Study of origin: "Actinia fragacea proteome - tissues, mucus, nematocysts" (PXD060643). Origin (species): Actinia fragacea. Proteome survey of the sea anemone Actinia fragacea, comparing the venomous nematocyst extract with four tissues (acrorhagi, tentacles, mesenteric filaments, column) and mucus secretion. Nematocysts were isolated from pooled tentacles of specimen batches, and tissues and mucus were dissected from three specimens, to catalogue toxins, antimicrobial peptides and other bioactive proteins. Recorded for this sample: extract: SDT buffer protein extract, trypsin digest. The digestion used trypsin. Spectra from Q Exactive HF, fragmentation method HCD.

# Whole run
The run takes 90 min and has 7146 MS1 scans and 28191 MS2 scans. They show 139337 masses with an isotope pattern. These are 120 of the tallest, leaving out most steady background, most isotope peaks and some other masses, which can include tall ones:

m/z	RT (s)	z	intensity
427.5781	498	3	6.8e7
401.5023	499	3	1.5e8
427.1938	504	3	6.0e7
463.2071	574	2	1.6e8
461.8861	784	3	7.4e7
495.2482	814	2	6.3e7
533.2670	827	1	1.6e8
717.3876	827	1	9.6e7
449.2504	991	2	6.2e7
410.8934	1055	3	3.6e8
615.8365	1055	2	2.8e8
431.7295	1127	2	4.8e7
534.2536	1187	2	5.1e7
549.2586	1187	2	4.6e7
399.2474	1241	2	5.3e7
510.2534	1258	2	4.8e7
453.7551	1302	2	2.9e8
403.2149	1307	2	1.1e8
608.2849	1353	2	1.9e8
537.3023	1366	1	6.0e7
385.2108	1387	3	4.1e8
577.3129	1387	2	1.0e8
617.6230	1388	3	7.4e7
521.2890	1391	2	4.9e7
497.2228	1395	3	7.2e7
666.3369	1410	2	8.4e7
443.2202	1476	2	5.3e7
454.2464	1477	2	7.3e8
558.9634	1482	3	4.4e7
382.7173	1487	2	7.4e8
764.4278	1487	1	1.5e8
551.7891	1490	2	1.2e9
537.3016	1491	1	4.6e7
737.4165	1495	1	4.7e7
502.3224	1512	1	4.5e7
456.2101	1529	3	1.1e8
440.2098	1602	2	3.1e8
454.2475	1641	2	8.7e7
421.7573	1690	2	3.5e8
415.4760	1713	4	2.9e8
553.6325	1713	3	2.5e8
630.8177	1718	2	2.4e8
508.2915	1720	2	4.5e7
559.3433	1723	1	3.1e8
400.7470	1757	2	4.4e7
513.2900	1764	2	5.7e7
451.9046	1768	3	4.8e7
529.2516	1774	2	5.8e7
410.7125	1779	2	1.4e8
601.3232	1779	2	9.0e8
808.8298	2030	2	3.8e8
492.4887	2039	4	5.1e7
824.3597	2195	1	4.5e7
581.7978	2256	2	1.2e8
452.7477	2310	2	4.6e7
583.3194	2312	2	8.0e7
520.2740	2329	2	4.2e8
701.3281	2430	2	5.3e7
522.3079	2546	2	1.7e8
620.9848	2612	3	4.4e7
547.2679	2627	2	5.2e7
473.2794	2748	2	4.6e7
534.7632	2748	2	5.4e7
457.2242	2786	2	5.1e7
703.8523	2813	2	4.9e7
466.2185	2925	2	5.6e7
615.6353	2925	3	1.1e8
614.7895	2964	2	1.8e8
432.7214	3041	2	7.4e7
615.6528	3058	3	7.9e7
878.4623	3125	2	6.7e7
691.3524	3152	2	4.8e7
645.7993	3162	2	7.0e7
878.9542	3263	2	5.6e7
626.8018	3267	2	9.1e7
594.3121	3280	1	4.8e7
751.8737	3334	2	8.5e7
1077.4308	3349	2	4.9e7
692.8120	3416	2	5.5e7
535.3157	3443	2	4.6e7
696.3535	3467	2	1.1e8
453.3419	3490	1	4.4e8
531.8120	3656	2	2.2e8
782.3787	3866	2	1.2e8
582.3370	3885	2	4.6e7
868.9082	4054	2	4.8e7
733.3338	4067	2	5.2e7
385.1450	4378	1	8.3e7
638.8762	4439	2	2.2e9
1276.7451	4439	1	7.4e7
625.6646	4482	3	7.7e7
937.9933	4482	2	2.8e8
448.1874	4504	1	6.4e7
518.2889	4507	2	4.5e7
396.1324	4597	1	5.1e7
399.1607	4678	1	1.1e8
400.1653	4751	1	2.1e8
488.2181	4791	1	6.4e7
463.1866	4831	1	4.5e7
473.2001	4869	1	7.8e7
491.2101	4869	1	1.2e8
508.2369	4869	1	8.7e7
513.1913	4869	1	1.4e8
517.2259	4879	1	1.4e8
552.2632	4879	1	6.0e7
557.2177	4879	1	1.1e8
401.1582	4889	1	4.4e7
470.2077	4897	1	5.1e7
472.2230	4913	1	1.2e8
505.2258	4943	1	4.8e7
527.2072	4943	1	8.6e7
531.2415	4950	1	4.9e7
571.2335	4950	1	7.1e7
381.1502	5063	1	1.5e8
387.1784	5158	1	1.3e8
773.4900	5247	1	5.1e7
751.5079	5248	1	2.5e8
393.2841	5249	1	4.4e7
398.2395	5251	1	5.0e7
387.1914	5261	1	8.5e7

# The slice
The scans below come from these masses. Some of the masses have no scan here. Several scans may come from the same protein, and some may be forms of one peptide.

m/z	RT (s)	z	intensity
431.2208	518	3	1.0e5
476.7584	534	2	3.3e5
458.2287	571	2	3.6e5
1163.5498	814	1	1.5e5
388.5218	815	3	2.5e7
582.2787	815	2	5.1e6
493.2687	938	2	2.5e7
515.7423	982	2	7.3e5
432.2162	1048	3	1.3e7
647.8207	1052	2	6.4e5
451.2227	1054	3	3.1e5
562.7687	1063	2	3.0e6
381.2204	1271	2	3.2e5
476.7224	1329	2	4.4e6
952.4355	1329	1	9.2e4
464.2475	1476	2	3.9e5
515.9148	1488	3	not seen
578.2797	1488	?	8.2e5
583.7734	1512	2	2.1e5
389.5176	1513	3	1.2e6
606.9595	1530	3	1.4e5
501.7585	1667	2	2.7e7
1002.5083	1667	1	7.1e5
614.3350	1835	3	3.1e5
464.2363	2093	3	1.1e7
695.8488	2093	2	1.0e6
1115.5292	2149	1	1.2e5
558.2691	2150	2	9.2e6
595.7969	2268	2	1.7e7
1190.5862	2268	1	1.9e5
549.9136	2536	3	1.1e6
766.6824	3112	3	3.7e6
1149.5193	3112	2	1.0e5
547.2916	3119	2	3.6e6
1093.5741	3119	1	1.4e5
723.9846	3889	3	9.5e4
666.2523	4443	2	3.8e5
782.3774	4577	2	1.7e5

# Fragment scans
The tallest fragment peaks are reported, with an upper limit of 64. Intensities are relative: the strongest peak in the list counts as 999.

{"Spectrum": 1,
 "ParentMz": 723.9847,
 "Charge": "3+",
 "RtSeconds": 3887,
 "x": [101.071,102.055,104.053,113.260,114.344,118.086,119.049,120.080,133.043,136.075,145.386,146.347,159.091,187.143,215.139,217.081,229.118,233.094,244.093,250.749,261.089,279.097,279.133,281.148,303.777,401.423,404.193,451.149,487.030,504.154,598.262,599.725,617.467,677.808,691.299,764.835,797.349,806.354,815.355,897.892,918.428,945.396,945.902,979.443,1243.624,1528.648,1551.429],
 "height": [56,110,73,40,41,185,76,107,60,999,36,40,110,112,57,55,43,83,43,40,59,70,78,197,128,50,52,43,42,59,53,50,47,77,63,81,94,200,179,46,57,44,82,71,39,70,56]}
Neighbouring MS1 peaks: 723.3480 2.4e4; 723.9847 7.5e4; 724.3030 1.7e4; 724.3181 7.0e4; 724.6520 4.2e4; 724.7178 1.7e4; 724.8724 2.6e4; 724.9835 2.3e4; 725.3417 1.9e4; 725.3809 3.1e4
Matched peaks:
118.09: y_1 +V
281.15: y_2 +Y
217.08: b_2 +TD
504.15: b_5 +GDD
979.44: b_9
598.26: b_11^2 +SE
691.30: b_12^2 +W
764.84: b_13^2 +F
815.36: b_14^2 +T
945.40: b_16^2 +ME
806.35: b_14-18^2
233.09: int(TM)
261.09: int(ME)
102.06: E immonium
104.05: M immonium
120.08: F immonium
136.08: Y immonium
159.09: W immonium
945.90: b_16^2 13C
Potential peptides: {"TDGDDKPIHSEWFTMEYV": "99%"}
Source protein: Uncharacterized protein LOC116290938 (LOC116290938, A0A6P8HMQ5, Actinia tenebrosa)

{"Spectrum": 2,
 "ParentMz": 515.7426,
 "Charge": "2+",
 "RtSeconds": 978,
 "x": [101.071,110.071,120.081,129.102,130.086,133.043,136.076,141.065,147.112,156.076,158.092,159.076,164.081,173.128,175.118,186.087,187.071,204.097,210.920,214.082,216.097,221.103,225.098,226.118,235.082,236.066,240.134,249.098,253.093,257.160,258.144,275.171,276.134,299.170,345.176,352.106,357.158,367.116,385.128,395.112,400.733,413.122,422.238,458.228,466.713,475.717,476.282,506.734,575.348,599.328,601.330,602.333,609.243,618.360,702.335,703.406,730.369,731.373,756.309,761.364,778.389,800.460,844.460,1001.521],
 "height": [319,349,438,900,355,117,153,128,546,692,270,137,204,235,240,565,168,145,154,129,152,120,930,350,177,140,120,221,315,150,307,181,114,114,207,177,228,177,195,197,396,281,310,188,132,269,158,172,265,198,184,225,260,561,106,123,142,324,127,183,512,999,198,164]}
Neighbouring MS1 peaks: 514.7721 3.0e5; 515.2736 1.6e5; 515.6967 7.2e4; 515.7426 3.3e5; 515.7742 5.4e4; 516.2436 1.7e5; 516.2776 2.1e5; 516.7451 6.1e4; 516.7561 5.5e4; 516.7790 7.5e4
Matched peaks:
147.11: y_1 +K
275.17: y_2 +Q
422.24: y_3 +F
618.36: y_5 +PV
778.39: y_6 +C[+57.0215]
458.23: y_7^2 +H
253.09: b_2 +N[+0.9840]H
413.12: b_3 +C[+57.0215]
609.24: b_5 +PV
756.31: b_6 +F
129.10: y_1-18
130.09: y_1-17
257.16: y_2-18
258.14: y_2-17
601.33: y_5-17
761.36: y_6-17
235.08: b_2-18
236.07: b_2-17
395.11: b_3-18
225.10: a_2
385.13: a_3
506.73: parent-18^2
357.16: int(C[+57.0215]PV)
101.07: Q immonium
110.07: H immonium
120.08: F immonium
133.04: C(cam) immonium
Potential peptides: {"N[+0.9840]HC[+57.0215]PVFQK": "99%"}
Source protein: Uncharacterized protein LOC116290938 (LOC116290938, A0A6P8HMQ5, Actinia tenebrosa)

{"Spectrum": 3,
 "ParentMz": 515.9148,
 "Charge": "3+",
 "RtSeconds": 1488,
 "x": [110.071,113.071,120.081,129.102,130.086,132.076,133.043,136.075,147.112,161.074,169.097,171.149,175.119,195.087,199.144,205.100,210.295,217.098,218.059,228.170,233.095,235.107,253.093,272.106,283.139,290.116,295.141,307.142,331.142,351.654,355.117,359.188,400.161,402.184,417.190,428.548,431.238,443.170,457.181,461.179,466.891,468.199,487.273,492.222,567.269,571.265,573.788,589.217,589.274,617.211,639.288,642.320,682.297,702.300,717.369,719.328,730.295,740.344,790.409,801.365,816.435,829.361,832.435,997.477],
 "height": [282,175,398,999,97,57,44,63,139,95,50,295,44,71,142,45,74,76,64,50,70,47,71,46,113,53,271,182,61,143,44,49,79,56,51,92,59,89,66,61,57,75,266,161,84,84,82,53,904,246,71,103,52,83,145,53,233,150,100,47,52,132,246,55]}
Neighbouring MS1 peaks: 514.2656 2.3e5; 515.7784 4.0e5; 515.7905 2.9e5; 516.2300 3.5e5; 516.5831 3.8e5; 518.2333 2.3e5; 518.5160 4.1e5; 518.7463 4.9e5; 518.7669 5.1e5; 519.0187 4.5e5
Matched peaks:
147.11: y_1 +K
307.14: y_2 +C[+57.0215]
492.22: y_4 +GQ
589.27: y_5 +P
295.14: y_5^2
717.37: y_6 +K
359.19: y_6^2
816.44: y_7 +V
573.79: y_10^2 +GC[+57.0215]I
642.32: y_11^2 +H
428.55: y_11^3
466.89: y_12^3 +D
400.16: b_3 +FDH
457.18: b_4 +G
617.21: b_5 +C[+57.0215]
730.30: b_6 +I
829.36: b_7 +V
129.10: y_1-18
130.09: y_1-17
290.12: y_2-17
417.19: y_3-18
235.11: a_2
589.22: a_5
702.30: a_6
801.37: a_7
195.09: int(HG)
218.06: int(GC[+57.0215])
228.17: int(VK)
253.09: int(DH)
283.14: int(PGQ)
331.14: int(GC[+57.0215]I)
355.12: int(HGC[+57.0215])
443.17: int(PGQC[+57.0215])
468.20: int(HGC[+57.0215]I)
110.07: H immonium
120.08: F immonium
133.04: C(cam) immonium
Potential peptides: {"FDHGC[+57.0215]IVKPGQC[+57.0215]K": "99%"}
Source protein: Uncharacterized protein LOC116290938 (LOC116290938, A0A6P8HMQ5, Actinia tenebrosa)

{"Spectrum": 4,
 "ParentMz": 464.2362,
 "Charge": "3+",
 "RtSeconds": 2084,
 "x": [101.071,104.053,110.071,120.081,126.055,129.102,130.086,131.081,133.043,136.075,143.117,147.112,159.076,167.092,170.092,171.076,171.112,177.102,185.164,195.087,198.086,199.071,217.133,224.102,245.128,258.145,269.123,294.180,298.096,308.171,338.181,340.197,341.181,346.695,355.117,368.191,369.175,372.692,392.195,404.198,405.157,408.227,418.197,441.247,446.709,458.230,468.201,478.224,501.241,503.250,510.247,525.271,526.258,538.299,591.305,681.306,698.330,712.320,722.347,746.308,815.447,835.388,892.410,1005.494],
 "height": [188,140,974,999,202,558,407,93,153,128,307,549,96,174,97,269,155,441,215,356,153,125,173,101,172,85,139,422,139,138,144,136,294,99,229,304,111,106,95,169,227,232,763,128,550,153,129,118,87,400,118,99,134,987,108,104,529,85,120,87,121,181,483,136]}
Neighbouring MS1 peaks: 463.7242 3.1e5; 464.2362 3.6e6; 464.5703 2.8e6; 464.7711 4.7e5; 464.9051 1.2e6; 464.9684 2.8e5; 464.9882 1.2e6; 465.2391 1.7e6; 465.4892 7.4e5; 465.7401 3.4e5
Matched peaks:
147.11: y_1 +K
294.18: y_2 +F
441.25: y_3 +F
538.30: y_4 +P
698.33: y_5 +C[+57.0215]
835.39: y_6 +H
418.20: y_6^2
892.41: y_7 +G
446.71: y_7^2
1005.49: y_8 +I
503.25: y_8^2
129.10: y_1-18
130.09: y_1-17
681.31: y_5-17
198.09: b_2-18
199.07: b_2-17
269.12: b_3-18
368.19: b_4-18
369.18: b_4-17
338.18: b_7-18^2
101.07: a_1
458.23: parent-18^3
131.08: int(SA-28)
143.12: int(AV-28)
159.08: int(SA)
167.09: int(GH-28)
171.11: int(AV)
195.09: int(GH)
217.13: int(PF-28)
245.13: int(PF)
258.15: int(SAV)
298.10: int(HC[+57.0215])
308.17: int(IGH)
355.12: int(GHC[+57.0215])
392.20: int(PFF)
405.16: int(C[+57.0215]PF)
468.20: int(IGHC[+57.0215])
110.07: H immonium
120.08: F immonium
133.04: C(cam) immonium
Potential peptides: {"QSAVIGHC[+57.0215]PFFK": "99%"}
Source protein: Uncharacterized protein LOC116290938 (LOC116290938, A0A6P8HMQ5, Actinia tenebrosa)

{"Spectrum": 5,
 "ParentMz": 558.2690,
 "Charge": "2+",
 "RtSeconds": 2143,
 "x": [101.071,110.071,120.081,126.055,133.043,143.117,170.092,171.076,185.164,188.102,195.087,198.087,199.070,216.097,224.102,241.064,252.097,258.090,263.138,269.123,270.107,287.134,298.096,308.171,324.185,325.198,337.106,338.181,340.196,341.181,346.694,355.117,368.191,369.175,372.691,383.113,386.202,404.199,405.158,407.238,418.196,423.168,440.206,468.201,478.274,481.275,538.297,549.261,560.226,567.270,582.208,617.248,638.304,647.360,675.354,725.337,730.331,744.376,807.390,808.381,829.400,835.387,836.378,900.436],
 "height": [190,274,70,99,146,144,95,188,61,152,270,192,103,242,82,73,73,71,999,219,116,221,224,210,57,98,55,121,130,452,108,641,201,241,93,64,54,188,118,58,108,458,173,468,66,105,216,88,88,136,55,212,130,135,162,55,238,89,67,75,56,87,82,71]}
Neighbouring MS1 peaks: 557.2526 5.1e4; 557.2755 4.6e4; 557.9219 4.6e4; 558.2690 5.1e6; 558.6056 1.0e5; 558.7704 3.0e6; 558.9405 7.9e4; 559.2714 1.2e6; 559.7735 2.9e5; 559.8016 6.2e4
Against scan 4, the neutral mass is about 275.16 Da lighter. Moved by the same mass: scan 4's y_4 to 263.14 (y_2 here), y_5 to 423.17 (y_3 here), y_6 to 560.23 (y_4 here), y_7 to 617.25 (y_5 here), y_8 to 730.33 (y_6 here).
Matched peaks:
263.14: y_2 +PF
423.17: y_3 +C[+57.0215]
560.23: y_4 +H
617.25: y_5 +G
730.33: y_6 +I
829.40: y_7 +V
900.44: y_8 +A
216.10: b_2 +QS
287.13: b_3 +A
386.20: b_4 +V
405.16: y_3-18
198.09: b_2-18
199.07: b_2-17
269.12: b_3-18
270.11: b_3-17
368.19: b_4-18
369.18: b_4-17
481.28: b_5-18
538.30: b_6-18
675.35: b_7-18
338.18: b_7-18^2
835.39: b_8-18
418.20: b_8-18^2
101.07: a_1
188.10: a_2
549.26: parent-18^2
195.09: int(GH)
258.09: int(C[+57.0215]P)
298.10: int(HC[+57.0215])
308.17: int(IGH)
355.12: int(GHC[+57.0215])
407.24: int(VIGH)
468.20: int(IGHC[+57.0215])
110.07: H immonium
120.08: F immonium
133.04: C(cam) immonium
Potential peptides: {"QSAVIGHC[+57.0215]PF": "99%"}
Source protein: Uncharacterized protein LOC116290938 (LOC116290938, A0A6P8HMQ5, Actinia tenebrosa)

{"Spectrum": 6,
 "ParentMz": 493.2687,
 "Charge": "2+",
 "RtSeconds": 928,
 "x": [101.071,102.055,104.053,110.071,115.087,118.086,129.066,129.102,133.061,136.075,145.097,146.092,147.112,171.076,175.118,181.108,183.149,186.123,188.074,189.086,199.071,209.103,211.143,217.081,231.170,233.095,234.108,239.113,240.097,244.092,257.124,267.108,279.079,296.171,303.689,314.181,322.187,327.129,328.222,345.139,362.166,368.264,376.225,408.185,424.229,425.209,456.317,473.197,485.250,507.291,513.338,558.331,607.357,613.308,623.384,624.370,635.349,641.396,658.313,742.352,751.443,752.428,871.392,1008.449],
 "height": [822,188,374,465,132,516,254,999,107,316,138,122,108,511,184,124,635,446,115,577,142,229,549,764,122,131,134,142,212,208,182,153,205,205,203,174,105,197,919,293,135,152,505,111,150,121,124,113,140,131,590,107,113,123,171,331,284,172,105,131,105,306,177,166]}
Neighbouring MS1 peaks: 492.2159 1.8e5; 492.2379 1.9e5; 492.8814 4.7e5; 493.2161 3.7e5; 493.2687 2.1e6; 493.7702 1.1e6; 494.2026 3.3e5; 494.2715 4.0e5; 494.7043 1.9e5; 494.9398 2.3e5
Matched peaks: no ion series assigned
Potential peptides: no reliable match

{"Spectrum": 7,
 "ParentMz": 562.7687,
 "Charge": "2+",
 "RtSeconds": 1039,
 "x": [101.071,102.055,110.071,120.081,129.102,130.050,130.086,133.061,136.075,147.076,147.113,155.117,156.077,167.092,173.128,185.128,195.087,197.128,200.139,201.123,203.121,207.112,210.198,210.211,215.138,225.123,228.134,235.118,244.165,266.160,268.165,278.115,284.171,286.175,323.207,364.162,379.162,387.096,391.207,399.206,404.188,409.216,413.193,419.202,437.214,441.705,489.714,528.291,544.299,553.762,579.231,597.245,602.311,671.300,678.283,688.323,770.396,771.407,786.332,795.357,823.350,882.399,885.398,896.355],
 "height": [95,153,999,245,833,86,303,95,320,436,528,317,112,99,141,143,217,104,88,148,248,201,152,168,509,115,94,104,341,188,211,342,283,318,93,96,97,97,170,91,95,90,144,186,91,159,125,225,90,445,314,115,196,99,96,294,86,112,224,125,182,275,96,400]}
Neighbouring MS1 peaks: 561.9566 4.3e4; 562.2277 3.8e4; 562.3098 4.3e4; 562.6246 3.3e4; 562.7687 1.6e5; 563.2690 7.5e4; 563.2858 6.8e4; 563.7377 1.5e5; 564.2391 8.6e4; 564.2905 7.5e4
Matched peaks:
147.11: y_1 +K
284.17: y_2 +H
528.29: y_4 +PF
688.32: y_5 +C[+57.0215]
413.19: y_6^2 +H
882.40: y_7 +G
441.71: y_7^2
437.21: b_4
597.25: b_5 +C[+57.0215]
489.71: b_8^2 +PFH
129.10: y_1-18
130.09: y_1-17
266.16: y_2-18
671.30: y_5-17
225.12: b_2-18
419.20: b_4-18
579.23: b_5-18
823.35: b_7-18
102.06: a_1
215.14: a_2
409.22: a_4
553.76: parent-18^2
167.09: int(GH-28)
195.09: int(GH)
110.07: H immonium
120.08: F immonium
Potential peptides: {"ELGHC[+57.0215]PFHK": "99%"}
Source protein: Uncharacterized protein LOC116290938 (LOC116290938, A0A6P8HMQ5, Actinia tenebrosa)

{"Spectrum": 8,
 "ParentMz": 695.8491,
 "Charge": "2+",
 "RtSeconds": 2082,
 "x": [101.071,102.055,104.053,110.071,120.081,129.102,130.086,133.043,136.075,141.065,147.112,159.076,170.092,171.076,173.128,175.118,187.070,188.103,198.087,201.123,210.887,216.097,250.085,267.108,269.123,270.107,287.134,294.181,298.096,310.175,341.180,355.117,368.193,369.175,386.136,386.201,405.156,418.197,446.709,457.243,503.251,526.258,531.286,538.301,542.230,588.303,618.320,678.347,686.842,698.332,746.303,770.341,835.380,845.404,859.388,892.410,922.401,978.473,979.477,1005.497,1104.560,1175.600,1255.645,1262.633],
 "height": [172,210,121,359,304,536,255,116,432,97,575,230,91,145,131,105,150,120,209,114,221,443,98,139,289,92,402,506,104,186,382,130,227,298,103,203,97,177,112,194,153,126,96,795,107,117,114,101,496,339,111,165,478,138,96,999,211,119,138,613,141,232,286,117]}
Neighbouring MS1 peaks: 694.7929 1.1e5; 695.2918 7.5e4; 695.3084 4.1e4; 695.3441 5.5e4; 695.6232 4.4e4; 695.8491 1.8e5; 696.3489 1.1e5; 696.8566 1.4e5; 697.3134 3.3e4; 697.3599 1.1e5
Same neutral mass as scan 4, in a different charge state and at about the same time. The peaks in common include that scan's y_4, y_5, y_6, y_6^2, y_7, y_7^2, y_8 and y_8^2.
Matched peaks:
147.11: y_1 +K
294.18: y_2 +F
538.30: y_4 +PF
698.33: y_5 +C[+57.0215]
835.38: y_6 +H
418.20: y_6^2
892.41: y_7 +G
446.71: y_7^2
1005.50: y_8 +I
503.25: y_8^2
1104.56: y_9 +V
1175.60: y_10 +A
588.30: y_10^2
1262.63: y_11 +S
216.10: b_2 +QS
287.13: b_3 +A
386.20: b_4 +V
129.10: y_1-18
130.09: y_1-17
198.09: b_2-18
269.12: b_3-18
270.11: b_3-17
368.19: b_4-18
369.18: b_4-17
101.07: a_1
188.10: a_2
686.84: parent-18^2
141.07: int(SA-18)
159.08: int(SA)
298.10: int(HC[+57.0215])
355.12: int(GHC[+57.0215])
405.16: int(C[+57.0215]PF)
110.07: H immonium
120.08: F immonium
133.04: C(cam) immonium
Potential peptides: {"QSAVIGHC[+57.0215]PFFK": "99%"}
Source protein: Uncharacterized protein LOC116290938 (LOC116290938, A0A6P8HMQ5, Actinia tenebrosa)

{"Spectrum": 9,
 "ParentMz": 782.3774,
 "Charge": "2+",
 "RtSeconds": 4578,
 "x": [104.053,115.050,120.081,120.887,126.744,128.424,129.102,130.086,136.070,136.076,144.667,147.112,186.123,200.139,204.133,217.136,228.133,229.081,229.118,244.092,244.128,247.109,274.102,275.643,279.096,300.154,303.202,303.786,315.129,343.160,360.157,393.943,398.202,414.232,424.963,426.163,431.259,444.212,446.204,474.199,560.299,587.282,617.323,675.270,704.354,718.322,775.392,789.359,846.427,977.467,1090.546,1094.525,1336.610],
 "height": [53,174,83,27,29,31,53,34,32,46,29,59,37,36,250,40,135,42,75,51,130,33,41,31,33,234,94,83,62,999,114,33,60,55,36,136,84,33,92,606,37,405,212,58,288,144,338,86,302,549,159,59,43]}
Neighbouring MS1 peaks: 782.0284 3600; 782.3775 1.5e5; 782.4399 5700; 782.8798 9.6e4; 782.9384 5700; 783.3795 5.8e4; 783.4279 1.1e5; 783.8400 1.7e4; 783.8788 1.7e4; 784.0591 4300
Matched peaks:
147.11: y_1 +K
204.13: y_2 +G
303.20: y_3 +V
431.26: y_4 +Q
560.30: y_5 +E
617.32: y_6 +G
704.35: y_7 +S
775.39: y_8 +A
846.43: y_9 +A
977.47: y_10 +M
1090.55: y_11 +I
1336.61: y_13 +DM
115.05: b_1 +[+43.0058]-A
228.13: b_2 +L
343.16: b_3 +D
474.20: b_4 +M
587.28: b_5 +I
718.32: b_6 +M
789.36: b_7 +A
129.10: y_1-18
130.09: y_1-17
186.12: y_2-18
414.23: y_4-17
200.14: a_2
446.20: a_4
229.12: int(LD)
274.10: int(SGE)
315.13: int(GEQ)
360.16: int(LDM)
104.05: M immonium
Potential peptides: {"[+43.0058]-ALDMIMAASGEQVGK": "90%"}
Source protein: Uncharacterized protein LOC116290938 (LOC116290938, A0A6P8HMQ5, Actinia tenebrosa)

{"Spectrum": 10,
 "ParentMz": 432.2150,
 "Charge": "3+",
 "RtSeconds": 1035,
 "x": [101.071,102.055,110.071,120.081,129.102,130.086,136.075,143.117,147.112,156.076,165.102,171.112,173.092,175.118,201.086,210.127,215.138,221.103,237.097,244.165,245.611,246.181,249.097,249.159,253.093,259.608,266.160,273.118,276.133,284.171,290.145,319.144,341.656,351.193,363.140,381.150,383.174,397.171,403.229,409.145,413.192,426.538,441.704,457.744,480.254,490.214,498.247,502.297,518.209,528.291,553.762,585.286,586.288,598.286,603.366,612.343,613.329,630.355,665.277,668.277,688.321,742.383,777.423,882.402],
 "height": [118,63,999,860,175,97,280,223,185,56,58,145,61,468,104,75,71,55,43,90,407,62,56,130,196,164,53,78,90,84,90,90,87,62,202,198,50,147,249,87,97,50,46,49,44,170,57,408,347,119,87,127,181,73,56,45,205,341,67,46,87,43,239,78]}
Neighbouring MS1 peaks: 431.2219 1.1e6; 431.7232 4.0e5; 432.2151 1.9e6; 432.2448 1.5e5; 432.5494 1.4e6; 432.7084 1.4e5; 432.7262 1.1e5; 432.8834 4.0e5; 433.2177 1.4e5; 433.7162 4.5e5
Compared with scan 7, the neutral mass is about 170.10 Da heavier. The peaks in common include scan 7's y_1, y_2, y_4, y_5, y_6^2, y_7 and y_7^2.
Matched peaks:
147.11: y_1 +K
284.17: y_2 +H
528.29: y_4 +PF
688.32: y_5 +C[+57.0215]
413.19: y_6^2 +H
882.40: y_7 +G
441.70: y_7^2
498.25: y_8^2 +L
598.29: y_10^2 +AE
171.11: b_2 +VA
129.10: y_1-18
130.09: y_1-17
266.16: y_2-18
553.76: y_9-18^2
143.12: a_2
426.54: parent-17^3
102.06: E immonium
110.07: H immonium
120.08: F immonium
Potential peptides: {"VAELGHC[+57.0215]PFHK": "99%"}
Source protein: Uncharacterized protein LOC116290938 (LOC116290938, A0A6P8HMQ5, Actinia tenebrosa)

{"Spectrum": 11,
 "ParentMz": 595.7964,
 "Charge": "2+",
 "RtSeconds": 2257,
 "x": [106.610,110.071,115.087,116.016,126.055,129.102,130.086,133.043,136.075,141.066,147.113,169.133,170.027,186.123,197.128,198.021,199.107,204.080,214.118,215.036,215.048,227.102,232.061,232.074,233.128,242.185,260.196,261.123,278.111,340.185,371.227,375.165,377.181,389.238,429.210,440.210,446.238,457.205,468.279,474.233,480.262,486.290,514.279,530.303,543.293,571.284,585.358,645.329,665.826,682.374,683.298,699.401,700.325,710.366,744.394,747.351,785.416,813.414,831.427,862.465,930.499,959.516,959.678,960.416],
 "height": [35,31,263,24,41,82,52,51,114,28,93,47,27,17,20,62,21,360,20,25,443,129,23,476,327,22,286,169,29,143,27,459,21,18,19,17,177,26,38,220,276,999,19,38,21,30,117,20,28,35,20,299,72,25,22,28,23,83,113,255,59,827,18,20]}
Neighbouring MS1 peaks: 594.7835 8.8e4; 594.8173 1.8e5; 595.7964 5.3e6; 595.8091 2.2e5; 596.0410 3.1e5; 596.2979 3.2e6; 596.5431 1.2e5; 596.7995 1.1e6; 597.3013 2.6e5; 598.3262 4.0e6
Matched peaks:
147.11: y_1 +K
260.20: y_2 +L
389.24: y_3 +E
486.29: y_4 +P
585.36: y_5 +V
699.40: y_6 +N
862.47: y_7 +Y
959.52: y_8 +P
480.26: y_8^2
232.07: b_2 +AC[+57.0215]
129.10: y_1-18
130.09: y_1-17
242.19: y_2-18
371.23: y_3-18
468.28: y_4-18
682.37: y_6-17
204.08: a_2
169.13: int(VP-28)
186.12: int(NV-28)
197.13: int(VP)
199.11: int(PE-28)
214.12: int(NV)
227.10: int(PE)
233.13: int(PY-28)
261.12: int(PY)
278.11: int(YN)
340.19: int(PEL)
375.17: int(PYN)
377.18: int(YNV)
440.21: int(NVPE)
474.23: int(PYNV)
571.28: int(PYNVP)
700.33: int(PYNVPE)
133.04: C(cam) immonium
136.08: Y immonium
Potential peptides: {"AC[+57.0215]PYNVPELK": "99%"}
Source protein: Uncharacterized protein LOC116290938 (LOC116290938, A0A6P8HMQ5, Actinia tenebrosa)

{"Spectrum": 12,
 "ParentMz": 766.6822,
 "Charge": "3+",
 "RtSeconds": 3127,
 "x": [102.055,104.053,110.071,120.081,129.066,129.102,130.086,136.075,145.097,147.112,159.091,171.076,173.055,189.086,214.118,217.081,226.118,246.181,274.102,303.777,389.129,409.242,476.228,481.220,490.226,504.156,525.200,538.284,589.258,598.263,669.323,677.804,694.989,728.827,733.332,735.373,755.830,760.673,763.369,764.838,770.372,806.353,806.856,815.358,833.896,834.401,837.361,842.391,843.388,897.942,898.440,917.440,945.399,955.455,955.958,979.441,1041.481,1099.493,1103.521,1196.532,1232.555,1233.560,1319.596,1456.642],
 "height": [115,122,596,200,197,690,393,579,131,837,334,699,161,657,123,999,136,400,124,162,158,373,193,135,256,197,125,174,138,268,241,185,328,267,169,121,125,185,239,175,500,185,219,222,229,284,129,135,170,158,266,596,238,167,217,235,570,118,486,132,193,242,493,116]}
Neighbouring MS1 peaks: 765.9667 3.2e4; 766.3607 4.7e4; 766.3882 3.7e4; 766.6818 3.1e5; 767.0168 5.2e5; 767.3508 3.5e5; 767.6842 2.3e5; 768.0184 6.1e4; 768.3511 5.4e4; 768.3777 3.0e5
Against scan 1, this peptide measures about 128.09 Da heavier. The peaks in common include scan 1's b_2, b_5, b_9, b_11^2, b_13^2, b_14^2 and b_16^2. Shifted by that mass: scan 1's y_1 to 246.18 (y_2 here), y_2 to 409.24 (y_3 here).
Matched peaks:
147.11: y_1 +K
246.18: y_2 +V
409.24: y_3 +Y
538.28: y_4 +E
669.32: y_5 +M
770.37: y_6 +T
917.44: y_7 +F
1103.52: y_8 +W
1232.56: y_9 +E
1319.60: y_10 +S
1456.64: y_11 +H
728.83: y_11^2
833.90: y_13^2 +PI
897.94: y_14^2 +K
955.46: y_15^2 +D
1041.48: y_17^2 +GD
217.08: b_2 +TD
274.10: b_3 +G
389.13: b_4 +D
504.16: b_5 +D
842.39: b_8 +KPI
979.44: b_9 +H
490.23: b_9^2
598.26: b_11^2 +SE
764.84: b_13^2 +WF
815.36: b_14^2 +T
945.40: b_16^2 +ME
129.10: y_1-18
130.09: y_1-17
481.22: b_9-18^2
589.26: b_11-18^2
755.83: b_13-18^2
806.35: b_14-18^2
806.86: b_14-17^2
189.09: a_2
760.67: parent-18^3
173.06: int(DG)
525.20: int(TMEY)
102.06: E immonium
104.05: M immonium
110.07: H immonium
120.08: F immonium
136.08: Y immonium
159.09: W immonium
834.40: y_13^2 13C
898.44: y_14^2 13C
955.96: y_15^2 13C
1233.56: y_9 13C
Potential peptides: {"TDGDDKPIHSEWFTMEYVK": "99%"}
Source protein: Uncharacterized protein LOC116290938 (LOC116290938, A0A6P8HMQ5, Actinia tenebrosa)

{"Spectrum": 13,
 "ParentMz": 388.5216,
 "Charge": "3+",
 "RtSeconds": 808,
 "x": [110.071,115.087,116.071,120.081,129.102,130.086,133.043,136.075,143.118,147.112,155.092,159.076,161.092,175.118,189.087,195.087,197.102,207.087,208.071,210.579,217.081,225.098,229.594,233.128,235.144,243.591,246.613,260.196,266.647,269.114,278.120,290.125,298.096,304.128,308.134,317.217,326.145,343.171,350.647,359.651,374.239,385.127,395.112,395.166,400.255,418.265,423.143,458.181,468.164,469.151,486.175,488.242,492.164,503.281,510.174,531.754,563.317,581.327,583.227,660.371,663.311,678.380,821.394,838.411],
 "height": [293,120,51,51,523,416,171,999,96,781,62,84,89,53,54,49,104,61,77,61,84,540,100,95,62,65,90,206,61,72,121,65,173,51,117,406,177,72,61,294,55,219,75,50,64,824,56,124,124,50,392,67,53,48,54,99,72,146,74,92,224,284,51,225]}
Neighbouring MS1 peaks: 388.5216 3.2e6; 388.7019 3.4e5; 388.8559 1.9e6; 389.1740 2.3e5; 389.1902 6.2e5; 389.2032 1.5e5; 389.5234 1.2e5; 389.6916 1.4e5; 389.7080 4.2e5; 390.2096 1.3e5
Matched peaks:
147.11: y_1 +K
260.20: y_2 +L
317.22: y_3 +G
418.27: y_4 +T
581.33: y_5 +Y
678.38: y_6 +P
838.41: y_7 +C[+57.0215]
488.24: y_8^2 +H
531.75: y_9^2 +S
189.09: b_2 +TS
326.15: b_3 +H
486.18: b_4 +C[+57.0215]
243.59: b_4^2
583.23: b_5 +P
129.10: y_1-18
130.09: y_1-17
400.26: y_4-18
563.32: y_5-18
660.37: y_6-18
308.13: b_3-18
468.16: b_4-18
161.09: a_2
458.18: a_4
159.08: int(TG)
197.10: int(SH-28)
207.09: int(SH-18)
225.10: int(SH)
298.10: int(HC[+57.0215])
385.13: int(SHC[+57.0215])
110.07: H immonium
133.04: C(cam) immonium
136.08: Y immonium
Potential peptides: {"TSHC[+57.0215]PYTGLK": "99%"}
Source protein: Uncharacterized protein LOC116290938 (LOC116290938, A0A6P8HMQ5, Actinia tenebrosa)

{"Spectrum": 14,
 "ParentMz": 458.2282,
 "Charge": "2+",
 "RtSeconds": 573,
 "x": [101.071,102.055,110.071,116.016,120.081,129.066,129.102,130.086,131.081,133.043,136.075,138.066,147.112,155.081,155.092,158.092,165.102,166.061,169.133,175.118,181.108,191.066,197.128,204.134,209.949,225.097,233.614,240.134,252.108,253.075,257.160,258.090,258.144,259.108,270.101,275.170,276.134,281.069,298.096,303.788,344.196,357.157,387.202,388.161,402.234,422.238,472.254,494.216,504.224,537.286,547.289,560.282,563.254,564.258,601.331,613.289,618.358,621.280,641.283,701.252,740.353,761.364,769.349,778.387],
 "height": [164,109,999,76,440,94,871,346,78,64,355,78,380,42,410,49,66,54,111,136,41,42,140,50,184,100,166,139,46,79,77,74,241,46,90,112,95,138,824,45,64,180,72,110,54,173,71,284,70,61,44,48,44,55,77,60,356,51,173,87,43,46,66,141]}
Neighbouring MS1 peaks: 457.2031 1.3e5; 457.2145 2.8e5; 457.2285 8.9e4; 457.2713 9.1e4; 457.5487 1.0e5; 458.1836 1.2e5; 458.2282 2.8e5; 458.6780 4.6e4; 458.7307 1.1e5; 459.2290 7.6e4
Against scan 2, the neutral mass is about 115.03 Da lighter. Recurring here: scan 2's y_1, y_2, y_3, y_5 and y_6. Shifted by that mass: scan 2's b_3 to 298.10 (b_2 here), b_5 to 494.22 (b_4 here), b_6 to 641.28 (b_5 here).
Matched peaks:
147.11: y_1 +K
275.17: y_2 +Q
422.24: y_3 +F
618.36: y_5 +PV
778.39: y_6 +C[+57.0215]
298.10: b_2 +HC[+57.0215]
494.22: b_4 +PV
641.28: b_5 +F
769.35: b_6 +Q
129.10: y_1-18
130.09: y_1-17
257.16: y_2-18
258.14: y_2-17
601.33: y_5-17
761.36: y_6-17
270.10: a_2
613.29: a_5
169.13: int(PV-28)
197.13: int(PV)
258.09: int(C[+57.0215]P)
276.13: int(FQ)
344.20: int(PVF)
357.16: int(C[+57.0215]PV)
472.25: int(PVFQ)
504.22: int(C[+57.0215]PVF)
101.07: Q immonium
110.07: H immonium
120.08: F immonium
133.04: C(cam) immonium
Potential peptides: {"HC[+57.0215]PVFQK": "98%"}
Source protein: Uncharacterized protein LOC116290938 (LOC116290938, A0A6P8HMQ5, Actinia tenebrosa)

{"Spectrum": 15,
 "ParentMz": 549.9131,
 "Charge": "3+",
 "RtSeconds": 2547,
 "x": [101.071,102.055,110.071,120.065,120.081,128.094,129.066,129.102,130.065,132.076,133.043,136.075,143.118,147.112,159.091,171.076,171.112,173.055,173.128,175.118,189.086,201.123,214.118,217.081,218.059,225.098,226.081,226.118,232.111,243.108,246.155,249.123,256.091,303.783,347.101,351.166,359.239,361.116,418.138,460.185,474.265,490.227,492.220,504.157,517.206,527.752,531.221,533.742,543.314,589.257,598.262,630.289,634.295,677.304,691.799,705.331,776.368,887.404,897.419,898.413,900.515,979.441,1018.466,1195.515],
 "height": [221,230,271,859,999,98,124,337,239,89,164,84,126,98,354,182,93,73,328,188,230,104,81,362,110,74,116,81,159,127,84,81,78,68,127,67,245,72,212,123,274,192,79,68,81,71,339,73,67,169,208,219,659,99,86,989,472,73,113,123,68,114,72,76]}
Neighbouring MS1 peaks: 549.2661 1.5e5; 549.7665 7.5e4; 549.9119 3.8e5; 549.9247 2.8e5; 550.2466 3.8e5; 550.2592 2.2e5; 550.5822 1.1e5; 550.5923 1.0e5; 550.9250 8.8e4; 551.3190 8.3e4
Compared with scan 1, this peptide measures about 522.21 Da lighter. Shared peaks include scan 1's b_2, b_5, b_9 and b_11^2.
Matched peaks:
120.07: y_1 +T
217.08: b_2 +TD
504.16: b_5 +GDD
979.44: b_9
490.23: b_9^2
533.74: b_10^2 +S
1195.52: b_11 +E
598.26: b_11^2
102.06: y_1-18
249.12: y_2-18
256.09: b_3-18
589.26: b_11-18^2
189.09: a_2
110.07: H immonium
120.08: F immonium
159.09: W immonium
Potential peptides: {"TDGDDKPIHSEWFT": "80%", "something unlisted": "20%"}
Source protein: Uncharacterized protein LOC116290938 (LOC116290938, A0A6P8HMQ5, Actinia tenebrosa), if the peptide is right

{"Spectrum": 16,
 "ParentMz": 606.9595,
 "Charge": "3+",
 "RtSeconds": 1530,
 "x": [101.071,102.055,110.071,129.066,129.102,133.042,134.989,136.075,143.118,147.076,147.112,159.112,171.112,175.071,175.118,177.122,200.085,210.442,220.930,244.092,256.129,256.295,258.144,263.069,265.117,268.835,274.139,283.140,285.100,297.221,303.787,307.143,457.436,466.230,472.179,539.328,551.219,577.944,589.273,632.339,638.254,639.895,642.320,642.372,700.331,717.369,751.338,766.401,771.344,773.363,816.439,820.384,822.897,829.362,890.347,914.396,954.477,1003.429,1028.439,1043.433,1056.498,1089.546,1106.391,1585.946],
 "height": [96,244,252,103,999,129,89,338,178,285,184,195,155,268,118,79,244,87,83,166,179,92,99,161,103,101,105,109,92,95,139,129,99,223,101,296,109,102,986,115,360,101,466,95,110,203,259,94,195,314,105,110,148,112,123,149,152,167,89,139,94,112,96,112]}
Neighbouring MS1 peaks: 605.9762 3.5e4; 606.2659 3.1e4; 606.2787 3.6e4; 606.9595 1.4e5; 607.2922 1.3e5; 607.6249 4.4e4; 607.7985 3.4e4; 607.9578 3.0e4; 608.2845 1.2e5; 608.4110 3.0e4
Compared with scan 3, the neutral mass is about 273.13 Da heavier. The peaks in common include that scan's y_1, y_2, y_5, y_6, y_7 and y_11^2. Shifted by that mass: that scan's b_5 to 890.35 (b_8 here), b_6 to 1003.43 (b_9 here).
Matched peaks:
147.11: y_1 +K
307.14: y_2 +C[+57.0215]
589.27: y_5 +PGQ
717.37: y_6 +K
816.44: y_7 +V
1089.55: y_9 +C[+57.0215]I
642.32: y_11^2 +HG
773.36: y_13^2 +FD
822.90: y_14^2 +V
577.94: y_15^3 +S
175.07: b_2 +SS
274.14: b_3 +V
890.35: b_8
1003.43: b_9 +I
129.10: y_1-18
256.13: b_3-18
147.08: a_2
283.14: int(PGQ)
101.07: Q immonium
110.07: H immonium
133.04: C(cam) immonium
Potential peptides: {"SSVFDHGC[+57.0215]IVKPGQC[+57.0215]K": "99%"}
Source protein: Uncharacterized protein LOC116290938 (LOC116290938, A0A6P8HMQ5, Actinia tenebrosa)

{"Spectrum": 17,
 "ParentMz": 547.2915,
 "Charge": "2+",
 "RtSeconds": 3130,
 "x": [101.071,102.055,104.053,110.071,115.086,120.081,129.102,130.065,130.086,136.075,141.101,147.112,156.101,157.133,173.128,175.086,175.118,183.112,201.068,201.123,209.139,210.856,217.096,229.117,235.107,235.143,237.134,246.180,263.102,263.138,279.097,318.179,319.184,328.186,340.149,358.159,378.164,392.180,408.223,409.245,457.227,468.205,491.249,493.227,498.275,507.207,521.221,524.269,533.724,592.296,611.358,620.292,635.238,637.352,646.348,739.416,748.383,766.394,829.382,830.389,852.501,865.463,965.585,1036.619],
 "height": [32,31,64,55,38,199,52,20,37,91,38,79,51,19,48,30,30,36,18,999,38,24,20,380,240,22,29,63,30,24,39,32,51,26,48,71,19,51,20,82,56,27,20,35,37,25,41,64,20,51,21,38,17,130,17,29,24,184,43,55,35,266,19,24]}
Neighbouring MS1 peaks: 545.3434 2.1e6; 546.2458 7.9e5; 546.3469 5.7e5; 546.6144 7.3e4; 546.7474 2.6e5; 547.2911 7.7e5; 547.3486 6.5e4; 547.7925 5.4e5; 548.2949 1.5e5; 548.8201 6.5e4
Matched peaks:
147.11: y_1 +K
246.18: y_2 +V
409.25: y_3 +Y
524.27: y_4 +D
637.35: y_5 +L
319.18: y_5^2
766.39: y_6 +E
865.46: y_7 +V
229.12: b_2 +DI
328.19: b_3 +V
457.23: b_4 +E
129.10: y_1-18
130.09: y_1-17
748.38: y_6-18
830.39: b_7-18
201.12: a_2
235.14: int(YV-28)
263.14: int(YV)
279.10: int(DY)
340.15: int(ELD-18)
358.16: int(ELD)
378.16: int(DYV)
392.18: int(LDY)
491.25: int(LDYV)
521.22: int(ELDY)
102.06: E immonium
136.08: Y immonium
Potential peptides: {"DIVELDYVK": "99%"}
Source protein: a variant or close relative of Uncharacterized protein LOC116290938 (LOC116290938, A0A6P8HMQ5, Actinia tenebrosa)

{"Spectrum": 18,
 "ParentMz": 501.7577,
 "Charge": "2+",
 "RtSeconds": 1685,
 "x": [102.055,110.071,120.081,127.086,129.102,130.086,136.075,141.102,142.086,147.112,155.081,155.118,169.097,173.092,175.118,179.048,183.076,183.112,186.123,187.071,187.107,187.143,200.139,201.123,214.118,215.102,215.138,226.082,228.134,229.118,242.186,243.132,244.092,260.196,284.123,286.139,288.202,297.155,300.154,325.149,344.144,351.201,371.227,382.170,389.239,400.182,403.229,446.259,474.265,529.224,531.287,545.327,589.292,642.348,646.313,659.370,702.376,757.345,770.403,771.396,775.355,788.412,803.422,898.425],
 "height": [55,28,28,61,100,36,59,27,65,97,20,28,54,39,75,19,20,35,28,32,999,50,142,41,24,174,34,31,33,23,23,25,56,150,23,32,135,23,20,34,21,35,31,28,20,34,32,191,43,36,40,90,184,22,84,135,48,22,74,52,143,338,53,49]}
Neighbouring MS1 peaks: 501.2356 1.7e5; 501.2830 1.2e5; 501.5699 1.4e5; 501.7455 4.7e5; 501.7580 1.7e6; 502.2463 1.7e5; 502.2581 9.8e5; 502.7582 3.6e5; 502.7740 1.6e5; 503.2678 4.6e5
Matched peaks:
147.11: y_1 +K
260.20: y_2 +L
389.24: y_3 +E
446.26: y_4 +G
545.33: y_5 +V
659.37: y_6 +N
788.41: y_7 +E
215.10: b_2 +DV
344.14: b_3 +E
129.10: y_1-18
130.09: y_1-17
242.19: y_2-18
371.23: y_3-18
642.35: y_6-17
770.40: y_7-18
187.11: a_2
186.12: int(NV-28)
187.07: int(GE)
201.12: int(VE-28)
214.12: int(NV)
215.14: int(EL-28)
226.08: int(EN-18)
229.12: int(VE)
243.13: int(EL)
244.09: int(EN)
286.14: int(VGE)
300.15: int(GEL)
400.18: int(ENVG)
102.06: E immonium
Potential peptides: {"DVENVGELK": "99%"}
Source protein: Uncharacterized protein LOC116290938 (LOC116290938, A0A6P8HMQ5, Actinia tenebrosa)

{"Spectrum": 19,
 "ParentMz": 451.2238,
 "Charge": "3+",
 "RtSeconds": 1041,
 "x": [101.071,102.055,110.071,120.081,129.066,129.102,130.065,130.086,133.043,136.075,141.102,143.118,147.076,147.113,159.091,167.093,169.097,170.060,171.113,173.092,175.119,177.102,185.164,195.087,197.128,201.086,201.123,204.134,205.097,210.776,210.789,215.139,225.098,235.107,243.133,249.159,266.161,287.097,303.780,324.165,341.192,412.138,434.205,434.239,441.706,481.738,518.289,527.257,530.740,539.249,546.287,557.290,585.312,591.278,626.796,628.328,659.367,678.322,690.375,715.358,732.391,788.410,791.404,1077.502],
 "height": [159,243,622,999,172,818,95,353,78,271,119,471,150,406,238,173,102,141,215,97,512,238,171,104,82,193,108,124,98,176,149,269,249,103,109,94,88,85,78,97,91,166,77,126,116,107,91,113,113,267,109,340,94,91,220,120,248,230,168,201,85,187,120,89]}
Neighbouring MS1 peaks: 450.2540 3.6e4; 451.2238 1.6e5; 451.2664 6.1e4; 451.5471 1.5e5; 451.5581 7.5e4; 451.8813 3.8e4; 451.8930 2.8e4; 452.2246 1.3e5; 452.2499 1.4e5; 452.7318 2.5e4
Compared with scan 10, this peptide measures about 57.03 Da heavier. Shared peaks include that scan's b_2 and y_1. Shifted by that mass, divided by the ion's charge: that scan's y_2 to 341.19, y_4 to 585.31, y_6^2 to 441.71, y_10^2 to 626.80.
Matched peaks:
147.11: y_1 +K
341.19: y_2 +H[+57.0215]
585.31: y_4 +PF
441.71: y_6^2 +HC[+57.0215]
591.28: y_9^2 +ELG
626.80: y_10^2 +A
171.11: b_2 +VA
129.10: y_1-18
130.09: y_1-17
324.17: y_2-17
143.12: a_2
102.06: E immonium
110.07: H immonium
120.08: F immonium
133.04: C(cam) immonium
Potential peptides: {"VAELGHC[+57.0215]PFH[+57.0215]K": "75%", "something unlisted": "25%"}
Source protein: Uncharacterized protein LOC116290938 (LOC116290938, A0A6P8HMQ5, Actinia tenebrosa), if the peptide is right

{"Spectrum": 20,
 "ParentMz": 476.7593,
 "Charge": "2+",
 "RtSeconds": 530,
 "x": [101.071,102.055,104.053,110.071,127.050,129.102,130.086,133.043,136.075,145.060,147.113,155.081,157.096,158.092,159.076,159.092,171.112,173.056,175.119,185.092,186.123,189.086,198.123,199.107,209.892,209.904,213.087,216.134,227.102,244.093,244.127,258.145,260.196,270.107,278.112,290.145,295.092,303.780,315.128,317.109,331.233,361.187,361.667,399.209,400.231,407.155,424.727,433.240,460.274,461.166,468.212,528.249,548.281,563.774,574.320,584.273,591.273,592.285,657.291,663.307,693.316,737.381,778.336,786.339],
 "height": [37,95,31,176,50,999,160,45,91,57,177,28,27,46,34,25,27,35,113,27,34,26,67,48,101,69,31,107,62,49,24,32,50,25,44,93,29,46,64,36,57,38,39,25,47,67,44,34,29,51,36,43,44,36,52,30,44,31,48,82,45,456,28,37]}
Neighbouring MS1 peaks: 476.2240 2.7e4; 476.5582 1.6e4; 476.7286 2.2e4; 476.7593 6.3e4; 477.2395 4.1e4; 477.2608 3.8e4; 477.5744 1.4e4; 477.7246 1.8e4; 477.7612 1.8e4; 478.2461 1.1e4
Matched peaks:
147.11: y_1 +K
260.20: y_2 +L
331.23: y_3 +A
460.27: y_4 +E
574.32: y_5 +N
737.38: y_6 +Y
433.24: y_7^2 +K
216.13: b_2 +SK
693.32: b_6
129.10: y_1-18
130.09: y_1-17
424.73: y_7-17^2
198.12: b_2-18
199.11: b_2-17
361.19: b_3-18
315.13: int(NEA)
407.16: int(YNE)
102.06: E immonium
136.08: Y immonium
Potential peptides: {"SKYNEALK": "99%"}
Source protein: Uncharacterized protein LOC116290938 (LOC116290938, A0A6P8HMQ5, Actinia tenebrosa)

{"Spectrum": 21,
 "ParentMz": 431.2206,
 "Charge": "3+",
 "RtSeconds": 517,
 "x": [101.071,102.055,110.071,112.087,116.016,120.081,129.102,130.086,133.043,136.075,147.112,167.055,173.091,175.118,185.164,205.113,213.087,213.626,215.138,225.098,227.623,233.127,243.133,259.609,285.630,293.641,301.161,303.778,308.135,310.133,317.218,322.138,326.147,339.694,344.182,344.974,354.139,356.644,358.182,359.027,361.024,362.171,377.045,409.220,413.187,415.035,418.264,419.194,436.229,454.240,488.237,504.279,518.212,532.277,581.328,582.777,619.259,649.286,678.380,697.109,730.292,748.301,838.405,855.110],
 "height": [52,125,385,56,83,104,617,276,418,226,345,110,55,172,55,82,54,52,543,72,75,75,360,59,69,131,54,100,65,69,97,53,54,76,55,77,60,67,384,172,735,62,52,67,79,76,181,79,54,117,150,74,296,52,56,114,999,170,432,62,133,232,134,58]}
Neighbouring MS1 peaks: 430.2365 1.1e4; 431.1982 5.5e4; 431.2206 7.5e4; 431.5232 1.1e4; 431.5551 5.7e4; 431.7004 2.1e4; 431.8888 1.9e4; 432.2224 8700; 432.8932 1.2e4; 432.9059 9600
Relative to scan 13, this peptide measures about 128.10 Da heavier. Recurring here: that scan's y_1, y_3, y_4, y_5, y_6, y_7 and y_8^2. Shifted by that mass: that scan's b_3 to 454.24 (b_4 here).
Matched peaks:
147.11: y_1 +K
317.22: y_3 +GL
418.26: y_4 +T
581.33: y_5 +Y
678.38: y_6 +P
339.69: y_6^2
838.41: y_7 +C[+57.0215]
488.24: y_8^2 +H
454.24: b_4
227.62: b_4^2
129.10: y_1-18
130.09: y_1-17
436.23: b_4-18
308.14: int(TSH-18)
322.14: int(YTG)
326.15: int(TSH)
362.17: int(PYT)
419.19: int(PYTG)
532.28: int(PYTGL)
110.07: H immonium
133.04: C(cam) immonium
136.08: Y immonium
Potential peptides: {"KTSHC[+57.0215]PYTGLK": "98%"}
Source protein: Uncharacterized protein LOC116290938 (LOC116290938, A0A6P8HMQ5, Actinia tenebrosa)

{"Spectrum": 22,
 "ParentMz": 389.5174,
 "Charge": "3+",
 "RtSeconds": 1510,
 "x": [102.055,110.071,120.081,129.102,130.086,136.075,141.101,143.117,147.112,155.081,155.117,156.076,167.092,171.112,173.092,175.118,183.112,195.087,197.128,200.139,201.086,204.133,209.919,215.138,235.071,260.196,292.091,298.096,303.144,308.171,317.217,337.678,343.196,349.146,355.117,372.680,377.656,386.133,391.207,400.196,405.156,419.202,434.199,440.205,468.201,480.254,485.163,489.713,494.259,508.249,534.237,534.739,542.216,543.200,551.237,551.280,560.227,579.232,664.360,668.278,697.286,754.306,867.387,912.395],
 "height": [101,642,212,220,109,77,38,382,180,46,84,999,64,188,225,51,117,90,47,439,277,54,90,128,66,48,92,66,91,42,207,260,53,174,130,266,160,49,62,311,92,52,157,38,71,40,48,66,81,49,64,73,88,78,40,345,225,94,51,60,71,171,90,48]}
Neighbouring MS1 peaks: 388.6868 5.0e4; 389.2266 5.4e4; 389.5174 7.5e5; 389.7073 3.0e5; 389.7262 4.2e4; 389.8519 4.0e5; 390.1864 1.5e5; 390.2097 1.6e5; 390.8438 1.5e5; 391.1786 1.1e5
Against scan 10, this peptide measures about 128.09 Da lighter. Recurring here: that scan's b_2. Shifted by that mass, divided by the ion's charge: scan 10's y_2 to 156.08 (y_1 here), y_4 to 400.20 (y_3 here), y_5 to 560.23 (y_4 here), y_6^2 to 349.15 (y_5^2 here), y_7 to 754.31 (y_6 here).
Matched peaks:
156.08: y_1 +H
303.14: y_2 +F
400.20: y_3 +P
560.23: y_4 +C[+57.0215]
697.29: y_5 +H
349.15: y_5^2
754.31: y_6 +G
377.66: y_6^2
867.39: y_7 +L
434.20: y_7^2
534.24: y_9^2 +AE
171.11: b_2 +VA
542.22: y_4-18
489.71: y_8-18^2
143.12: a_2
167.09: int(GH-28)
173.09: int(AE-28)
195.09: int(GH)
201.09: int(AE)
298.10: int(HC[+57.0215])
308.17: int(LGH)
355.12: int(GHC[+57.0215])
405.16: int(C[+57.0215]PF)
468.20: int(LGHC[+57.0215])
102.06: E immonium
110.07: H immonium
120.08: F immonium
534.74: y_9^2 13C
Potential peptides: {"VAELGHC[+57.0215]PFH": "99%"}
Source protein: Uncharacterized protein LOC116290938 (LOC116290938, A0A6P8HMQ5, Actinia tenebrosa)

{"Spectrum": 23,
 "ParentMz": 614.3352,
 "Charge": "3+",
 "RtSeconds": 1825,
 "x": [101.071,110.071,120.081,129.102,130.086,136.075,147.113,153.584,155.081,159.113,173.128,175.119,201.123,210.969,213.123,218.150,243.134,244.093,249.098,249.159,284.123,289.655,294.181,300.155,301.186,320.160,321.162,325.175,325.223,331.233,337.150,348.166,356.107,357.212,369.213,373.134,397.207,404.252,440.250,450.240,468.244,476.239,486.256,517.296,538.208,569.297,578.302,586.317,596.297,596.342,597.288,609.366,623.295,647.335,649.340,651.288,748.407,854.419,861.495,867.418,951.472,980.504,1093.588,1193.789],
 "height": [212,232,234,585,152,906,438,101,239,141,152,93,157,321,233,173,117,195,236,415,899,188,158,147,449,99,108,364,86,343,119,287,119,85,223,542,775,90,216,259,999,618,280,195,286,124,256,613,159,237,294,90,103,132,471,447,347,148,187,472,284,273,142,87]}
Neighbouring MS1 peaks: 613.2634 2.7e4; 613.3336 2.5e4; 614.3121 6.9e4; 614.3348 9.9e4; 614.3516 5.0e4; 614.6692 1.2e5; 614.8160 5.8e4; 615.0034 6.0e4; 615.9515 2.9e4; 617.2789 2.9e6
Matched peaks:
147.11: y_1 +K
404.25: y_3 +EK
647.34: y_5 +NE
867.42: y_7 +GY
980.50: y_8 +L
1093.59: y_9 +L
450.24: b_4
578.30: b_5 +Q
289.66: b_5^2
649.34: b_6 +A
325.18: b_6^2
748.41: b_7 +V
861.50: b_8 +L
129.10: y_1-18
130.09: y_1-17
373.13: int(NEE)
101.07: Q immonium
110.07: H immonium
136.08: Y immonium
Potential peptides: {"HAIQQAVLLGYNEEKK": "99%"}
Source protein: Uncharacterized protein LOC116290938 (LOC116290938, A0A6P8HMQ5, Actinia tenebrosa)

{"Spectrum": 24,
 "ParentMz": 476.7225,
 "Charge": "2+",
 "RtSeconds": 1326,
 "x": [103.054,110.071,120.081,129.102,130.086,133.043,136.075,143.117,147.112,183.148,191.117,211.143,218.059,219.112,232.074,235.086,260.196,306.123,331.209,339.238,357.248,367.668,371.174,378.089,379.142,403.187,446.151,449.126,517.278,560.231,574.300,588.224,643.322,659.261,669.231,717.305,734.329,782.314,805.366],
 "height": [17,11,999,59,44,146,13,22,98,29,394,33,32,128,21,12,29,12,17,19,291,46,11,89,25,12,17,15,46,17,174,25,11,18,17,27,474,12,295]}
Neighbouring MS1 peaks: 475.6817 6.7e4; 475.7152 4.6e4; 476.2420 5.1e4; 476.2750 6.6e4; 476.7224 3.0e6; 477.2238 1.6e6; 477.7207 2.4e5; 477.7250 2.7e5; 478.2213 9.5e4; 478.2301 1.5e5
Matched peaks:
147.11: y_1 +K
260.20: y_2 +L
357.25: y_3 +P
517.28: y_4 +C[+57.0215]
574.30: y_5 +G
734.33: y_6 +C[+57.0215]
367.67: y_6^2
805.37: y_7 +A
403.19: y_7^2
219.11: b_2 +FA
379.14: b_3 +C[+57.0215]
129.10: y_1-18
130.09: y_1-17
339.24: y_3-18
717.31: y_6-17
191.12: a_2
183.15: int(PL-28)
211.14: int(PL)
218.06: int(C[+57.0215]G)
232.07: int(AC[+57.0215])
371.17: int(C[+57.0215]PL)
378.09: int(C[+57.0215]GC[+57.0215])
449.13: int(AC[+57.0215]GC[+57.0215])
120.08: F immonium
133.04: C(cam) immonium
Potential peptides: {"FAC[+57.0215]GC[+57.0215]PLK": "99%"}
Source protein: Uncharacterized protein LOC116290938 (LOC116290938, A0A6P8HMQ5, Actinia tenebrosa)

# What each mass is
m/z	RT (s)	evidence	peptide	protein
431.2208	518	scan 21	KTSHC[+57.0215]PYTGLK	Uncharacterized protein LOC116290938 (A0A6P8HMQ5)
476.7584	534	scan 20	SKYNEALK	Uncharacterized protein LOC116290938 (A0A6P8HMQ5)
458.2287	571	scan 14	HC[+57.0215]PVFQK	Uncharacterized protein LOC116290938 (A0A6P8HMQ5)
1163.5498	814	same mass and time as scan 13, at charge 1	TSHC[+57.0215]PYTGLK	Uncharacterized protein LOC116290938 (A0A6P8HMQ5)
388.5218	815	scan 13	TSHC[+57.0215]PYTGLK	Uncharacterized protein LOC116290938 (A0A6P8HMQ5)
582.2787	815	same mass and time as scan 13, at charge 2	TSHC[+57.0215]PYTGLK	Uncharacterized protein LOC116290938 (A0A6P8HMQ5)
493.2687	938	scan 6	unknown	-
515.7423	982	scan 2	N[+0.9840]HC[+57.0215]PVFQK	Uncharacterized protein LOC116290938 (A0A6P8HMQ5)
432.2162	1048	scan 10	VAELGHC[+57.0215]PFHK	Uncharacterized protein LOC116290938 (A0A6P8HMQ5)
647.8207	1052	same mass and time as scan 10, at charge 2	VAELGHC[+57.0215]PFHK	Uncharacterized protein LOC116290938 (A0A6P8HMQ5)
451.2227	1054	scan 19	VAELGHC[+57.0215]PFH[+57.0215]K (uncertain)	Uncharacterized protein LOC116290938 (A0A6P8HMQ5), if the peptide is right
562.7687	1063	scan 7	ELGHC[+57.0215]PFHK	Uncharacterized protein LOC116290938 (A0A6P8HMQ5)
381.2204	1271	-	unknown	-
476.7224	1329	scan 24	FAC[+57.0215]GC[+57.0215]PLK	Uncharacterized protein LOC116290938 (A0A6P8HMQ5)
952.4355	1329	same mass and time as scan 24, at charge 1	FAC[+57.0215]GC[+57.0215]PLK	Uncharacterized protein LOC116290938 (A0A6P8HMQ5)
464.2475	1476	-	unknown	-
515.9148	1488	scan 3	FDHGC[+57.0215]IVKPGQC[+57.0215]K	Uncharacterized protein LOC116290938 (A0A6P8HMQ5)
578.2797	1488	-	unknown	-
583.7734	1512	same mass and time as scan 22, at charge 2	VAELGHC[+57.0215]PFH	Uncharacterized protein LOC116290938 (A0A6P8HMQ5)
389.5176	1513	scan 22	VAELGHC[+57.0215]PFH	Uncharacterized protein LOC116290938 (A0A6P8HMQ5)
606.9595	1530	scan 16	SSVFDHGC[+57.0215]IVKPGQC[+57.0215]K	Uncharacterized protein LOC116290938 (A0A6P8HMQ5)
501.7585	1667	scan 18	DVENVGELK	Uncharacterized protein LOC116290938 (A0A6P8HMQ5)
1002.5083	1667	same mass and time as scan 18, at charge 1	DVENVGELK	Uncharacterized protein LOC116290938 (A0A6P8HMQ5)
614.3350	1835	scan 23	HAIQQAVLLGYNEEKK	Uncharacterized protein LOC116290938 (A0A6P8HMQ5)
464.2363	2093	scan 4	QSAVIGHC[+57.0215]PFFK	Uncharacterized protein LOC116290938 (A0A6P8HMQ5)
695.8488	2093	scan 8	QSAVIGHC[+57.0215]PFFK	Uncharacterized protein LOC116290938 (A0A6P8HMQ5)
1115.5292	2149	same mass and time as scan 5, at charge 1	QSAVIGHC[+57.0215]PF	Uncharacterized protein LOC116290938 (A0A6P8HMQ5)
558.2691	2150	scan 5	QSAVIGHC[+57.0215]PF	Uncharacterized protein LOC116290938 (A0A6P8HMQ5)
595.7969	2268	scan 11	AC[+57.0215]PYNVPELK	Uncharacterized protein LOC116290938 (A0A6P8HMQ5)
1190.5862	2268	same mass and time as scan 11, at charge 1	AC[+57.0215]PYNVPELK	Uncharacterized protein LOC116290938 (A0A6P8HMQ5)
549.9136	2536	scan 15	TDGDDKPIHSEWFT (uncertain)	Uncharacterized protein LOC116290938 (A0A6P8HMQ5), if the peptide is right
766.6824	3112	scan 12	TDGDDKPIHSEWFTMEYVK	Uncharacterized protein LOC116290938 (A0A6P8HMQ5)
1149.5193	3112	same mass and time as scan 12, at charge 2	TDGDDKPIHSEWFTMEYVK	Uncharacterized protein LOC116290938 (A0A6P8HMQ5)
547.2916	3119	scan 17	DIVELDYVK	a variant or close relative of Uncharacterized protein LOC116290938 (A0A6P8HMQ5)
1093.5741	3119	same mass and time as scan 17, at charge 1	DIVELDYVK	a variant or close relative of Uncharacterized protein LOC116290938 (A0A6P8HMQ5)
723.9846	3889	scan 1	TDGDDKPIHSEWFTMEYV	Uncharacterized protein LOC116290938 (A0A6P8HMQ5)
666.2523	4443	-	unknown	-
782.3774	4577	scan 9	[+43.0058]-ALDMIMAASGEQVGK	Uncharacterized protein LOC116290938 (A0A6P8HMQ5)

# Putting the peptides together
- Scans 1, 2, 3, 4, 5, 7, 8, 9, 10, 11, 12, 13, 14, 16, 17, 18, 20, 21, 22, 23 and 24: 20 peptides of Uncharacterized protein LOC116290938 (LOC116290938, A0A6P8HMQ5, Actinia tenebrosa) or of its close relatives. Scans 15 and 19 may belong here too.